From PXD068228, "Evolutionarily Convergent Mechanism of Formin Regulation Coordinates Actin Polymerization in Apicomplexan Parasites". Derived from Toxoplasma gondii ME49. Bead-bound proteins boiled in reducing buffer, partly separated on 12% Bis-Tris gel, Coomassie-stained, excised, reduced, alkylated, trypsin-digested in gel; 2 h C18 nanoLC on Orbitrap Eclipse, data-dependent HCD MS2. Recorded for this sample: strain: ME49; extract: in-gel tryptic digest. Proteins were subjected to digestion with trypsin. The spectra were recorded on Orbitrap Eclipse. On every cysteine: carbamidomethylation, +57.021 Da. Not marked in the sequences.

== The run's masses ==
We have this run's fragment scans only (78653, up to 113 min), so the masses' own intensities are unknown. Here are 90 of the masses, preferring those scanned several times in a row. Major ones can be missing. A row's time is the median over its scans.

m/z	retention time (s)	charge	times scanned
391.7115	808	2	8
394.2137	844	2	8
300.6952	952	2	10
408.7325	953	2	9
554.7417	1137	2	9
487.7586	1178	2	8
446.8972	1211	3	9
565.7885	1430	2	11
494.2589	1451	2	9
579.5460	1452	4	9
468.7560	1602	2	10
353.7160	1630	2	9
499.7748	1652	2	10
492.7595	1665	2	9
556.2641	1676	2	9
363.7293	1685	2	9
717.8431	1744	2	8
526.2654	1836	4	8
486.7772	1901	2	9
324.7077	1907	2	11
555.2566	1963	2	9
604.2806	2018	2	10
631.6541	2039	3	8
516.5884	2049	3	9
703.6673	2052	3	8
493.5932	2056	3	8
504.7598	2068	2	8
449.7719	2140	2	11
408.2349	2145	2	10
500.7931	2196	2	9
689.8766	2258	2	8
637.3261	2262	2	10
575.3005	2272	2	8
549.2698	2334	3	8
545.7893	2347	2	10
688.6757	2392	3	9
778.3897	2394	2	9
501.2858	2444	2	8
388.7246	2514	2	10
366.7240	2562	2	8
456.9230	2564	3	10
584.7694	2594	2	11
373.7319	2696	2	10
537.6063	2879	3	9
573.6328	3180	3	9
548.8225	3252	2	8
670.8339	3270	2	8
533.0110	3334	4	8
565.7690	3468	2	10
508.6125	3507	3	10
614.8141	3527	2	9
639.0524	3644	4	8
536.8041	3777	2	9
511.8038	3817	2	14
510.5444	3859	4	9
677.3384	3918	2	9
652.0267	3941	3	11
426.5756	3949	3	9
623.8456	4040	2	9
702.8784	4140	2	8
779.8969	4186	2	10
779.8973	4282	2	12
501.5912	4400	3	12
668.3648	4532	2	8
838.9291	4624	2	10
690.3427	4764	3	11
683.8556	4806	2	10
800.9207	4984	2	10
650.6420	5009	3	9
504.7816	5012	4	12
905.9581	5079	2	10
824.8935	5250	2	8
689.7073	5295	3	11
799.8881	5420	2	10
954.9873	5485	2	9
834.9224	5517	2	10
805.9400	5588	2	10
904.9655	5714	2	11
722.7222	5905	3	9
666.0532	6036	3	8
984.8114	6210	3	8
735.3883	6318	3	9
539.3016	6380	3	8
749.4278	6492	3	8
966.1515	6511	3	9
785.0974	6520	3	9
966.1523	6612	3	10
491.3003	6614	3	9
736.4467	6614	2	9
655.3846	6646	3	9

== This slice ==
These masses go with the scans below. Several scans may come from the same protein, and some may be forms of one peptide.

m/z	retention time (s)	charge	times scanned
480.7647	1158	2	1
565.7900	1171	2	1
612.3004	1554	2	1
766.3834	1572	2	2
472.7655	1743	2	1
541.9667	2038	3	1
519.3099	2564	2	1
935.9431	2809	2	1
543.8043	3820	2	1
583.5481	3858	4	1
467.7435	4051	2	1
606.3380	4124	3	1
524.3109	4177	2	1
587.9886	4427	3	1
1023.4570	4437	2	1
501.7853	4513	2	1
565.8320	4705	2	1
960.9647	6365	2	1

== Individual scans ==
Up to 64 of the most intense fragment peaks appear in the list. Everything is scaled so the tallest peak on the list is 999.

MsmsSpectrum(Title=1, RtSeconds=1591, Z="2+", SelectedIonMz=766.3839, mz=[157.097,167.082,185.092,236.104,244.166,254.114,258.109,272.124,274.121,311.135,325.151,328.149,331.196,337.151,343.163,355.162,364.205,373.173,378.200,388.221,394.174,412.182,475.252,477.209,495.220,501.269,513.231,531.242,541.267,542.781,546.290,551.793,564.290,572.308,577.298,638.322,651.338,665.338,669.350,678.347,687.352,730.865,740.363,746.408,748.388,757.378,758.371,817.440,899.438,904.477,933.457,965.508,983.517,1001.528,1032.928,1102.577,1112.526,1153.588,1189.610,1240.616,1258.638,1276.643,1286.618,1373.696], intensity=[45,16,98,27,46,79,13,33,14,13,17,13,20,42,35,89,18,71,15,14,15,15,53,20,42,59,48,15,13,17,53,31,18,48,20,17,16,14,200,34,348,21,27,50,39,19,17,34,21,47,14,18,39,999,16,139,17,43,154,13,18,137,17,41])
Sequence: ASPSSTPSASLAGSSPK
Estimated probability: 99%
From: Zinc finger PHD-type domain-containing protein (TGME49_271740, S8F4U4)
Fragment assignments: y11 1001.528; y15^2 687.352; y13 1189.610; y12 1102.577; y14 1276.643; SP internal 185.092; SPS-H2O internal 254.114; PSST internal 373.173; y11^2 501.269; y6 546.290; y5 475.252; y8 746.408; b6-H2O 513.231; y10 904.477; y2 244.166; SP-CO internal 157.097; y15 1373.696; y11-H2O 983.517; b4 343.163; y9 817.440; y15-H2O^2 678.347; SPS internal 272.124; y12^2 551.793; y16^2 730.865; y3 331.196; precursor-H2O^2 757.378; y14-H2O 1258.638; b4-H2O 325.151; SP-H2O internal 167.082; b5-H2O 412.182; b6 531.242

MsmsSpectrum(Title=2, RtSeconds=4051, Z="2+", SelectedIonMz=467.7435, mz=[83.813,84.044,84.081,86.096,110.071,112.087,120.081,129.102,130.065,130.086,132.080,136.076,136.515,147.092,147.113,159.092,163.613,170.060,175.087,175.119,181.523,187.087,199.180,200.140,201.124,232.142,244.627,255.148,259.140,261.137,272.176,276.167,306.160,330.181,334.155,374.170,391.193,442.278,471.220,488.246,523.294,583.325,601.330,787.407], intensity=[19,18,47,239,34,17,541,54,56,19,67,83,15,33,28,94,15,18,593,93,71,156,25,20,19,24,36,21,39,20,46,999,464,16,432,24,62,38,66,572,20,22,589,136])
Sequence: FWLPDTR
Estimated probability: 99%
From: Zinc finger PHD-type domain-containing protein (TGME49_271740, S8F4U4)
Fragment assignments: y2 276.167; y5 601.330; y4 488.246; immonium F 120.081; a2 306.160; b2 334.155; immonium L/I 86.096; y6 787.407; immonium W 159.092; y1 175.119; y4-NH3 471.220; y3 391.193; y2-NH3 259.140; y4^2 244.627; y3-NH3 374.170; y5-H2O 583.325; immonium R-NH3 112.087

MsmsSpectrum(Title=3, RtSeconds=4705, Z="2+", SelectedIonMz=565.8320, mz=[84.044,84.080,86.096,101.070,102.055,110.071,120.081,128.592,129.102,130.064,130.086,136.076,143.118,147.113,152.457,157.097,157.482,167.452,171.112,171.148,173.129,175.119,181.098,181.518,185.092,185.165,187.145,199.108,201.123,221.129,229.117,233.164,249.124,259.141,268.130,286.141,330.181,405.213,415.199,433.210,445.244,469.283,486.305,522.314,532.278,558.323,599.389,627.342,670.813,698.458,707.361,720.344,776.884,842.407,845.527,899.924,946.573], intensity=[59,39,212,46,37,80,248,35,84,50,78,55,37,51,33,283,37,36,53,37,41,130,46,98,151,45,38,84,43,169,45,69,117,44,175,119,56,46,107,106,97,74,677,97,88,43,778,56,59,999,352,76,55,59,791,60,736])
Sequence: SPTFVLPLTR
Estimated probability: 99%
From: Uncharacterized protein (TGME49_245560, S8G005)
Fragment assignments: y6 698.458; y7 845.527; y5 599.389; y8 946.573; y4 486.305; a2 157.097; immonium F 120.081; immonium L/I 86.096; b3-H2O 268.130; TF-CO internal 221.129; b2 185.092; y1 175.119; b3 286.141; TF internal 249.124; b4-H2O 415.199; b4 433.210; y9^2 522.314; PTFV internal 445.244; b5 532.278; PT internal 199.108; y4-NH3 469.283; PT-CO internal 171.112; PT-H2O internal 181.098; a4 405.213; y2-NH3 259.141

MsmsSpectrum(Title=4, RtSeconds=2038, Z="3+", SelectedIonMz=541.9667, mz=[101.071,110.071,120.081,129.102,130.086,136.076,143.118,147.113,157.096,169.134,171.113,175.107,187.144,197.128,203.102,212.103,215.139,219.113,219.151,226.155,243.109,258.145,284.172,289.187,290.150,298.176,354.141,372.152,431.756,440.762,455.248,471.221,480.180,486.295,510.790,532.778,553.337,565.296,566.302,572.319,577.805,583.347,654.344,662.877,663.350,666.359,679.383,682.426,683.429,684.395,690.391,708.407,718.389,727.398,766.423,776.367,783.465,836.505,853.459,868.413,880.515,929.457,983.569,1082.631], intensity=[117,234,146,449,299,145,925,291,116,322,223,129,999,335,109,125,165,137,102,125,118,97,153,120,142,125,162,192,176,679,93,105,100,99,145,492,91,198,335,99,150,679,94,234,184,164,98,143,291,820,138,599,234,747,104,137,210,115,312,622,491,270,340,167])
Sequence: AVENQVFKPVEVHK
Estimated probability: 99%
From: Zinc finger PHD-type domain-containing protein (TGME49_271740, S8F4U4)
Fragment assignments: a2 143.118; y12^2 727.398; y6 708.407; y1-H2O 129.102; y8 983.569; y1-NH3 130.086; y1 147.113; y12-H2O^2 718.389; immonium H 110.071; y11^2 662.877; b2 171.113; ENQ internal 372.152; y9 1082.631; ENQ-H2O internal 354.141; y2 284.172; immonium F 120.081; y6-H2O 690.391; immonium Q 101.071; y7 836.505; VENQ internal 471.221

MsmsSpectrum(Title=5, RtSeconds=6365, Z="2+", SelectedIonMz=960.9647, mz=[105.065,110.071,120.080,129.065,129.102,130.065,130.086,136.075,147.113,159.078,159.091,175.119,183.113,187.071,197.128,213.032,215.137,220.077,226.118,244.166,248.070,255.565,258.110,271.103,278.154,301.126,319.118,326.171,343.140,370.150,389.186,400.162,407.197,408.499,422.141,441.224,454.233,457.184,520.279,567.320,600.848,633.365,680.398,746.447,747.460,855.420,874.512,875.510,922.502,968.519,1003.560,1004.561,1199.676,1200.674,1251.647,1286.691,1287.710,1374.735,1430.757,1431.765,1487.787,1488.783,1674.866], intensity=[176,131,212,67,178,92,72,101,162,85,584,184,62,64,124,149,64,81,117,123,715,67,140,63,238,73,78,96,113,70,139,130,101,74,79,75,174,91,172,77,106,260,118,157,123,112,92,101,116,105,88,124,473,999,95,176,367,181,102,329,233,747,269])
Sequence: SCWGGSSPVEQILLEMK
Estimated probability: 99%
From: Zinc finger PHD-type domain-containing protein (TGME49_271740, S8F4U4)
Fragment assignments: b2 248.070; immonium W 159.091; y10 1199.676; y5 633.365; y2 278.154; y14 1487.787; y1-H2O 129.102; y11 1286.691; PVEQ internal 454.233; y4 520.279; y1 147.113; y6 746.447; y3-H2O 389.186; PVEQIL internal 680.398; y13 1430.757; y7 13C 875.510; y3 407.197; PVE internal 326.171; y7 874.512; y8 1003.560; a2 220.077; y1-NH3 130.086

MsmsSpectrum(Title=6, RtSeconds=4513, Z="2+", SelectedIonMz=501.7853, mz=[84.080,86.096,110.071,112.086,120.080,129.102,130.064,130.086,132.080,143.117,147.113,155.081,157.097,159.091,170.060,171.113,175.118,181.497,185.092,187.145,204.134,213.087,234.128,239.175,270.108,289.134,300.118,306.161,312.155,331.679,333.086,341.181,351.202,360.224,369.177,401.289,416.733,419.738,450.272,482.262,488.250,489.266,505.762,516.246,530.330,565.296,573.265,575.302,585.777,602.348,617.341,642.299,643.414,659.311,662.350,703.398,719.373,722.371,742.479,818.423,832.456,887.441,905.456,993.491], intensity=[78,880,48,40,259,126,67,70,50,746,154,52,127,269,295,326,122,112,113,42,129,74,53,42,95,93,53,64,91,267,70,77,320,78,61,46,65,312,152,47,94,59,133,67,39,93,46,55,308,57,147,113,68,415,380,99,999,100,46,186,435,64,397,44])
Sequence: GLLGPDVFGK
Estimated probability: 99%
From: Zinc finger PHD-type domain-containing protein (TGME49_271740, S8F4U4)
Fragment assignments: y7 719.373; immonium L/I 86.096; a2 143.117; y8 832.456; y6 662.350; b2 171.113; y3 351.202; y6^2 331.679; immonium F 120.080; y1 147.113; y4 450.272; y2 204.134; y1-H2O 129.102; PD-CO internal 185.092; GPD internal 270.108; y5 565.296; PDV internal 312.155; immonium K-NH3 84.080; PD internal 213.087; y1-NH3 130.086; PDVFG internal 516.246; y8^2 416.733; GPDV internal 369.177; GP internal 155.081

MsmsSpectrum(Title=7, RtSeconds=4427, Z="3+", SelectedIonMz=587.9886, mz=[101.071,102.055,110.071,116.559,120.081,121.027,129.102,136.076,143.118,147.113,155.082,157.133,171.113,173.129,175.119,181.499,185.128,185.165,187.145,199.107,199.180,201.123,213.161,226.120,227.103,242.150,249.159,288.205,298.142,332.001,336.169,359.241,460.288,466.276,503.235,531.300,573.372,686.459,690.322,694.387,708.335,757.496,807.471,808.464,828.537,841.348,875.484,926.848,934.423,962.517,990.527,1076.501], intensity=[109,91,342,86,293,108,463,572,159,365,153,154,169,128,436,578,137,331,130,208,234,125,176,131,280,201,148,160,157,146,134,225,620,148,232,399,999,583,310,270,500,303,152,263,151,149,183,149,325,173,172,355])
Sequence: TPHAEATPEAALITALR
Estimated probability: 99%
From: Uncharacterized protein (TGME49_245560, S8G005)
Fragment assignments: y5 573.372; y4 460.288; y6 686.459; b7 708.335; y1 175.119; b11 1076.501; immonium H 110.071; b9 934.423; b7-H2O 690.322; y7 757.496; PE internal 227.103; b10^2 503.235; y3 359.241; b2 199.107; a2 171.113; y2 288.205; PEA internal 298.142; AL-CO internal 157.133; y8 828.537; AL internal 185.128; b3 336.169; immonium E 102.055

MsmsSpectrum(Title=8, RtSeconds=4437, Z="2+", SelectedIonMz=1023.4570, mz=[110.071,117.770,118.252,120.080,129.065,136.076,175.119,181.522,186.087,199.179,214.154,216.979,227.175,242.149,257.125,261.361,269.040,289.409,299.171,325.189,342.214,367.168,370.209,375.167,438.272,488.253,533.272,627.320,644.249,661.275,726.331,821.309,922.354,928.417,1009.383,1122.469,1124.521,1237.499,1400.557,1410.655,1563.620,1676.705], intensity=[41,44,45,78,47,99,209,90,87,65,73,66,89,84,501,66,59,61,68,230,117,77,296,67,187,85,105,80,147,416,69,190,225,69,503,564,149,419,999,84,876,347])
Sequence: AGQLLYYDLSTCPNCDR
Estimated probability: 99%
From: Zinc finger PHD-type domain-containing protein (TGME49_271740, S8F4U4)
Fragment assignments: y11 1400.557; y12 1563.620; y9 1122.469; y8 1009.383; b3 257.125; y10 1237.499; y5 661.275; y13 1676.705; b4 370.209; y7 922.354; y1 175.119; y6 821.309; y5-NH3 644.249; a4 342.214; immonium Y 136.076; LL internal 227.175; GQ internal 186.087; QL internal 242.149; QL-CO internal 214.154; GQL internal 299.171; LL-CO internal 199.179; b2 129.065

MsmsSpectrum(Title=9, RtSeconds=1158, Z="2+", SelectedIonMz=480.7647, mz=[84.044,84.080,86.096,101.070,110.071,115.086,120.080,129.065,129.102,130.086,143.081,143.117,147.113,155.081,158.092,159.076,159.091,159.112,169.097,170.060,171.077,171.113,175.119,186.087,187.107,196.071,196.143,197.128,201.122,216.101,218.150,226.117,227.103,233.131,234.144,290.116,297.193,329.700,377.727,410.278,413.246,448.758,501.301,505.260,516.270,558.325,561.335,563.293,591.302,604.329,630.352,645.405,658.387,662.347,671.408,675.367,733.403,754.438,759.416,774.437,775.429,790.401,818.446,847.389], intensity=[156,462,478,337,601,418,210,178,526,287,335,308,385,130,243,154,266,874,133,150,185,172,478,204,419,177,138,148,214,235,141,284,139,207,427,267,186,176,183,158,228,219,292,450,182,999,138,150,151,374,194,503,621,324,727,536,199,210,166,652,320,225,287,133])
Sequence: AAM(+15.99)LGPAVSK
Estimated probability: 99%
From: Zinc finger PHD-type domain-containing protein (TGME49_271740, S8F4U4)
Fragment assignments: y6 558.325; y7 671.408; y1-H2O 129.102; immonium L/I 86.096; immonium K-NH3 84.080; y2 234.144; a2 115.086; y1 147.113; b2 143.081; y5 501.301; y1-NH3 130.086; y8 818.446; b3-CH4SO 226.117; b3 290.116

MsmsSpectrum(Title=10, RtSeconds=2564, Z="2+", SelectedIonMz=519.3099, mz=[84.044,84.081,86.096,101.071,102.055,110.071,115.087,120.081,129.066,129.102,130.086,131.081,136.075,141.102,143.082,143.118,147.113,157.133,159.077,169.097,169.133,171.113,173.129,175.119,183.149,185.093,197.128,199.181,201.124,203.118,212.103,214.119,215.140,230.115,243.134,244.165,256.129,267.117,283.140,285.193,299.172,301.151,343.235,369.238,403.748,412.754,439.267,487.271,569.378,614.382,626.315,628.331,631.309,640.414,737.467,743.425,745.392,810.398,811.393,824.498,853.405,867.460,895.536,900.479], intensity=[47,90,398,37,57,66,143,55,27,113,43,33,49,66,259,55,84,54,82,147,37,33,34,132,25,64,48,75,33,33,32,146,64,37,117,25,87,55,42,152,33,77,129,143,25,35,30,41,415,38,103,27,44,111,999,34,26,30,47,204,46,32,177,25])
Sequence: AAASPAPLALR
Estimated probability: 99%
From: Uncharacterized protein (TGME49_245560, S8G005)
Fragment assignments: y7 737.467; y5 569.378; immonium L/I 86.096; b2 143.082; y8 824.498; y9 895.536; y5^2 285.193; PA internal 169.097; b3 214.119; y7^2 369.238; a2 115.087; y1 175.119; y6 640.414; ASP internal 256.129; AS internal 159.077; b4 301.151; PA-CO internal 141.102; SP internal 185.093; b4-H2O 283.140; AAS internal 230.115; y8^2 412.754; AS-CO internal 131.081; AAS-H2O internal 212.103; y9-H2O^2 439.267; y8-H2O^2 403.748

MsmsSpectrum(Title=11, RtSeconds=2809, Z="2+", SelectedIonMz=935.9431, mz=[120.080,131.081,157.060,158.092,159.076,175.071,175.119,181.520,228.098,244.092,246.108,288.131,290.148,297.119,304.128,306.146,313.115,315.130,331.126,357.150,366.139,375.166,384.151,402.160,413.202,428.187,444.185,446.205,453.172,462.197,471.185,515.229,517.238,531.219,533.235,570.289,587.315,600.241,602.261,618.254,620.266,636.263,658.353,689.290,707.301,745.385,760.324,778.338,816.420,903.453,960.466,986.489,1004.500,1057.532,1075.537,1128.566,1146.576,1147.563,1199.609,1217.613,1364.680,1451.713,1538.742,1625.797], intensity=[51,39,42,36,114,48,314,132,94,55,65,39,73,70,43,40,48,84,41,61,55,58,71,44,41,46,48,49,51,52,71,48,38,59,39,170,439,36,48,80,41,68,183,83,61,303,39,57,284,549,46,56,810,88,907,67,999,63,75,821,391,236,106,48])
Sequence: SASSSSFAAATSASAPTVDR
Estimated probability: 99%
From: Zinc finger PHD-type domain-containing protein (TGME49_271740, S8F4U4)
Fragment assignments: y12 1146.576; y11 1075.537; y13 1217.613; y10 1004.500; y9 903.453; y5 587.315; y14 1364.680; y1 175.119; y7 745.385; y8 816.420; y15 1451.713; y6 658.353; y5-NH3 570.289; b2 159.076; y16 1538.742; b3-H2O 228.098; y11-H2O 1057.532; b4-H2O 315.130; y13-H2O 1199.609; y2 290.148; b7-H2O 636.263; y12-H2O 1128.566; b3 246.108; b8-H2O 707.301; b9-H2O 778.338; y10-H2O 986.489; immonium F 120.080; SS internal 175.071; b5-H2O 402.160; SS-H2O internal 157.060; PTVD internal 413.202; SFA internal 306.146; a2 131.081; y1-NH3 158.092

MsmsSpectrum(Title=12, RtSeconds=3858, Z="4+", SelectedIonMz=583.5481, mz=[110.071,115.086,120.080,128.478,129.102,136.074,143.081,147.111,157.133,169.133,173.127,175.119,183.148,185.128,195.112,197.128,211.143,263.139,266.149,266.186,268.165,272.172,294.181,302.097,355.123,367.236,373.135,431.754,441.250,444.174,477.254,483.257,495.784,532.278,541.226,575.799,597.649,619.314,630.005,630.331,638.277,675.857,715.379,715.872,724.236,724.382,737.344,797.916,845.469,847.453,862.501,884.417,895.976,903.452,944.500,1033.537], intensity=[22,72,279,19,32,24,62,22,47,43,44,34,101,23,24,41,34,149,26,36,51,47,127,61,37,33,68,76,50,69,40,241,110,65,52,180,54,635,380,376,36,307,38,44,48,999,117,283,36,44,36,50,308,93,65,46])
Sequence: AADDAPPVFPLSCGAPHSLRPR
Estimated probability: 99%
From: Zinc finger PHD-type domain-containing protein (TGME49_271740, S8F4U4)
Fragment assignments: y13^2 724.382; y11^2 619.314; y17^3 630.005; y16^2 895.976; y12^2 675.857; y14^2 797.916; immonium F 120.080; y13^3 483.257; y10^2 575.799; PPV internal 294.181; b8 737.344; y9^2 495.784; PL-CO internal 183.148; y7^2 431.754; a2 115.086; b5 444.174; b4 373.135; y17^2 944.500; y14^3 532.278; b2 143.081; ADD internal 302.097; y16^3 597.649; b6 541.226; PPVF internal 441.250; b9 884.417; y2 272.172; y13-NH3^2 715.872; y15^2 847.453; PV-CO internal 169.133; PV internal 197.128; y13-H2O^2 715.379; b4-H2O 355.123; y7 862.501; b7 638.277; y7-NH3 845.469; PL internal 211.143; y1 175.119; APP internal 266.149; PP internal 195.112; immonium H 110.071

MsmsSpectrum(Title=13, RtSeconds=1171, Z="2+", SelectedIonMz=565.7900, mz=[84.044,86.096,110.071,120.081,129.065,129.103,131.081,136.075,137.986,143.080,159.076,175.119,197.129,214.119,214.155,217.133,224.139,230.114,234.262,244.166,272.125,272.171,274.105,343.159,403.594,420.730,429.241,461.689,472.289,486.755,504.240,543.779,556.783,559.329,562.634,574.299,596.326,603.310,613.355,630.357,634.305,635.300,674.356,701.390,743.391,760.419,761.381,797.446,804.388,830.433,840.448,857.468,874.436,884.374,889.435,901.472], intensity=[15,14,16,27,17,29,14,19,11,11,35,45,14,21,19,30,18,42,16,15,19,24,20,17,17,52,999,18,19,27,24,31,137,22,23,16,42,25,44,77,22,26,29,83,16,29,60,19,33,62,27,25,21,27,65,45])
Sequence: SAAAEAASPSIR
Estimated probability: 90%
From: Uncharacterized protein (TGME49_245560, S8G005)
Fragment assignments: precursor-H2O^2 556.783; y7 701.390; y6 630.357; y8 830.433; y1 175.119; y9 901.472; b3 230.114; b2 159.076; y10^2 486.755; y5 559.329; AAA internal 214.119; y4 472.289; AAE internal 272.125; AAAE internal 343.159; immonium E-H2O 84.044; a2 131.081; immonium L/I 86.096
Probably co-isolated: TGDPFGGARPR, 2+, precursor 565.79. Ions: y2 272.171; b3 274.105; y6 613.355; y7 760.419; y8 857.468

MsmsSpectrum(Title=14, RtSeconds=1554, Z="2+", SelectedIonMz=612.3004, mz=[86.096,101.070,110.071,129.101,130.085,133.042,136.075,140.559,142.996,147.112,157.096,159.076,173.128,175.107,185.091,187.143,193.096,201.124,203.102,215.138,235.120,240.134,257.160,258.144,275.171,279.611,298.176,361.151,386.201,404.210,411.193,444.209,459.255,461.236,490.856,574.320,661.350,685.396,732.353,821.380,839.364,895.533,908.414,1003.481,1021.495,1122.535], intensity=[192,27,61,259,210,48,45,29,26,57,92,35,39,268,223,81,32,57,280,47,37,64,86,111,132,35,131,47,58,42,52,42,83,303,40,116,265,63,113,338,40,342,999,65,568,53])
Sequence: TTLSCSLGEQK
Estimated probability: 99%
From: Zinc finger PHD-type domain-containing protein (TGME49_271740, S8F4U4)
Fragment assignments: y8 908.414; y9 1021.495; y7 821.380; y4 461.236; b2 203.102; a2 175.107; y6 661.350; y1-H2O 129.101; b2-H2O 185.091; y1-NH3 130.085; immonium L/I 86.096; y2 275.171; b3-H2O 298.176; y5 574.320; y2-NH3 258.144; y2-H2O 257.160; TL-CO internal 187.143; y9-H2O 1003.481; y3-H2O 386.201; LS internal 201.124; y1 147.112; y10 1122.535; y7^2 411.193; immonium C(cam) 133.042; TL internal 215.138; LSC internal 361.151; y4-NH3 444.209; y3 404.210; LS-CO internal 173.128; immonium Q 101.070

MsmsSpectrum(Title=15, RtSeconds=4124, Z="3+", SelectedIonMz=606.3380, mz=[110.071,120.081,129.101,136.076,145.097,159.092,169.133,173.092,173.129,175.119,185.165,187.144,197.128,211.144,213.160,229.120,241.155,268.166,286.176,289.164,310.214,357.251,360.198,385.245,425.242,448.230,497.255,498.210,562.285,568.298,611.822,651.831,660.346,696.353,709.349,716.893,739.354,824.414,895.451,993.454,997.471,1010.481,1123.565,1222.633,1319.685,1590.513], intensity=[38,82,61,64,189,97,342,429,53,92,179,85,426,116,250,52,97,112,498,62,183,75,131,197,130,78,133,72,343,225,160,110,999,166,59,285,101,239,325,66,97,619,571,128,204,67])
Sequence: TALVLPVIDAQQAHANR
Estimated probability: 99%
From: Zinc finger PHD-type domain-containing protein (TGME49_271740, S8F4U4)
Fragment assignments: y12^2 660.346; y9 1010.481; y10 1123.565; b3 286.176; b2 173.092; PV internal 197.128; y10^2 562.285; PV-CO internal 169.133; y8 895.451; y13^2 716.893; LV internal 213.160; y7 824.414; y5 568.298; y12 1319.685; b4 385.245; a2 145.097; VLP internal 310.214; LV-CO internal 185.165; y6 696.353; y11^2 611.822; y4 497.255; y3 360.198; PVID internal 425.242; y11 1222.633; LP internal 211.144; b3-H2O 268.166; y12-NH3^2 651.831; y1 175.119; y8^2 448.230; a4 357.251; y9-NH3 993.454; y2 289.164; ID internal 229.120; immonium H 110.071

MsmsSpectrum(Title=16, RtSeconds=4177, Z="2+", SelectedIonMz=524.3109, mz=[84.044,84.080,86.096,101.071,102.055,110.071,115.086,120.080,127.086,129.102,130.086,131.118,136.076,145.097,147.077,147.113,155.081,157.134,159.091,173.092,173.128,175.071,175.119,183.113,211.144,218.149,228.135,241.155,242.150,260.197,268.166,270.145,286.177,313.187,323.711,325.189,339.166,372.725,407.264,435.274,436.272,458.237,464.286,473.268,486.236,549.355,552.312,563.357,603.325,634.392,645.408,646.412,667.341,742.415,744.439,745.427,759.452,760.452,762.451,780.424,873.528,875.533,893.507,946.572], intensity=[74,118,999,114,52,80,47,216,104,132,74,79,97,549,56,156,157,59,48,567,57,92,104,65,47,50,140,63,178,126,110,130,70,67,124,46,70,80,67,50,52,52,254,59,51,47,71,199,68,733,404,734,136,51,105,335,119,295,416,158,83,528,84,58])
Sequence: TALQAVGFLK
Estimated probability: 90%
From: Zinc finger PHD-type domain-containing protein (TGME49_271740, S8F4U4)
Fragment assignments: immonium L/I 86.096; y6 634.392; b2 173.092; a2 145.097; y8 875.533; y7 762.451; y7-NH3 745.427; y4 464.286; immonium F 120.080; y5 563.357; LQ internal 242.150; b2-H2O 155.081; y1 147.113; AVG internal 228.135; y1-H2O 129.102; y2 260.197; immonium K-NH3 84.080; immonium Q 101.071; b3-H2O 268.166; y1-NH3 130.086; immonium Q-NH3 84.044; b3 286.177; ALQ internal 313.187; y3 407.264; y9 946.572

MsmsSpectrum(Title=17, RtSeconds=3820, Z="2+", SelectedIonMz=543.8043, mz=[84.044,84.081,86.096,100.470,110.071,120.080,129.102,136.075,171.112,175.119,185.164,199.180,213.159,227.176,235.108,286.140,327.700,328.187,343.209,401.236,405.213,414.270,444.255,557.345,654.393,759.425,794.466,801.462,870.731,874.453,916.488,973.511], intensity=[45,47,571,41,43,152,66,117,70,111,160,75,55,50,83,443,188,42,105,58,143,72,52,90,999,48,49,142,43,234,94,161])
Sequence: LGDFPLTPAR
Estimated probability: 90%
From: Zinc finger PHD-type domain-containing protein (TGME49_271740, S8F4U4)
Fragment assignments: y6 654.393; immonium L/I 86.096; b3 286.140; y6^2 327.700; y9 973.511; immonium F 120.080; y7 801.462; y1 175.119; y3 343.209; y8 916.488; y5 557.345; b2 171.112; y7^2 401.236; y4 444.255

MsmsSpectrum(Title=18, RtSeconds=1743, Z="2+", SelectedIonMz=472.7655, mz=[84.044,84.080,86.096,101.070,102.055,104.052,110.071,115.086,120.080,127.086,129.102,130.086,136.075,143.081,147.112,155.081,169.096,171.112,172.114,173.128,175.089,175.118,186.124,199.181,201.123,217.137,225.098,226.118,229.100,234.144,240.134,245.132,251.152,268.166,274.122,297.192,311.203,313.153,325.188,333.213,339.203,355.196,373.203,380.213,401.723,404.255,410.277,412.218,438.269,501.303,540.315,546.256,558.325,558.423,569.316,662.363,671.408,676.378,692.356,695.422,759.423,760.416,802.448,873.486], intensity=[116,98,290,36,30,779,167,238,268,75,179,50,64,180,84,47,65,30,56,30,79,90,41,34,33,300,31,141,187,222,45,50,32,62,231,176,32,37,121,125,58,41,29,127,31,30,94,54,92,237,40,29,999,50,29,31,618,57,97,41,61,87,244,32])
Relative to scan 9, the neutral mass is about 16.00 Da lighter. Recurring here: that scan's b2, y1, y2, y5, y6 and y7. Shifted by that mass: scan 9's b3 to 274.122, y8 to 802.448.
Sequence: AAMLGPAVSK
Estimated probability: 99%
From: Zinc finger PHD-type domain-containing protein (TGME49_271740, S8F4U4)
Fragment assignments: y6 558.325; immonium M 104.052; y7 671.408; ML-CO internal 217.137; immonium L/I 86.096; y8 802.448; a2 115.086; y5 501.303; b3 274.122; y2 234.144; b2 143.081; y1-H2O 129.102; GPA internal 226.118; y3 333.213; GPAV internal 325.188; immonium K-NH3 84.080; y1 147.112; GP-CO internal 127.086; PA internal 169.096; LGP internal 268.166; LGPA internal 339.203; y1-NH3 130.086; ML internal 245.132; GP internal 155.081; PAVS internal 355.196; y6-H2O 540.315; y9 873.486; y5^2 251.152; y8^2 401.723; LG internal 171.112

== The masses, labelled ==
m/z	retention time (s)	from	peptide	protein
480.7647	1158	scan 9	AAM(+15.99)LGPAVSK	Zinc finger PHD-type domain-containing protein (S8F4U4)
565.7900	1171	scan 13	SAAAEAASPSIR	Uncharacterized protein (S8G005)
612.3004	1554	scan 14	TTLSCSLGEQK	Zinc finger PHD-type domain-containing protein (S8F4U4)
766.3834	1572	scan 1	ASPSSTPSASLAGSSPK	Zinc finger PHD-type domain-containing protein (S8F4U4)
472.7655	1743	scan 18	AAMLGPAVSK	Zinc finger PHD-type domain-containing protein (S8F4U4)
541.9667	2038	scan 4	AVENQVFKPVEVHK	Zinc finger PHD-type domain-containing protein (S8F4U4)
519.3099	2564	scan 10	AAASPAPLALR	Uncharacterized protein (S8G005)
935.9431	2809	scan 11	SASSSSFAAATSASAPTVDR	Zinc finger PHD-type domain-containing protein (S8F4U4)
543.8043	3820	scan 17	LGDFPLTPAR	Zinc finger PHD-type domain-containing protein (S8F4U4)
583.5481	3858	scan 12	AADDAPPVFPLSCGAPHSLRPR	Zinc finger PHD-type domain-containing protein (S8F4U4)
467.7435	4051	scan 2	FWLPDTR	Zinc finger PHD-type domain-containing protein (S8F4U4)
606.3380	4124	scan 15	TALVLPVIDAQQAHANR	Zinc finger PHD-type domain-containing protein (S8F4U4)
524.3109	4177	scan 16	TALQAVGFLK	Zinc finger PHD-type domain-containing protein (S8F4U4)
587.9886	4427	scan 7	TPHAEATPEAALITALR	Uncharacterized protein (S8G005)
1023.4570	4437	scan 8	AGQLLYYDLSTCPNCDR	Zinc finger PHD-type domain-containing protein (S8F4U4)
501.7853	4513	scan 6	GLLGPDVFGK	Zinc finger PHD-type domain-containing protein (S8F4U4)
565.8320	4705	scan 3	SPTFVLPLTR	Uncharacterized protein (S8G005)
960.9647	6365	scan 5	SCWGGSSPVEQILLEMK	Zinc finger PHD-type domain-containing protein (S8F4U4)

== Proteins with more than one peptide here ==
- Scans 1, 2, 4, 5, 6, 8, 9, 11, 12, 14, 15, 16, 17 and 18: 13 peptides of Zinc finger PHD-type domain-containing protein (TGME49_271740, S8F4U4). These scans cover residues 1201-1210, 1220-1229, 1329-1356, 1384-1400, 1455-1471, 1516-1522, 1652-1671, 1705-1714, 1718-1739, 1792-1801, 1844-1860 and 1971-1984 of its 1984 residues.
- Scans 3, 7, 10 and 13: 4 peptides of Uncharacterized protein (TGME49_245560, S8G005). These scans cover residues 580-591, 832-841, 1653-1663 and 2119-2135 of its 2147 residues.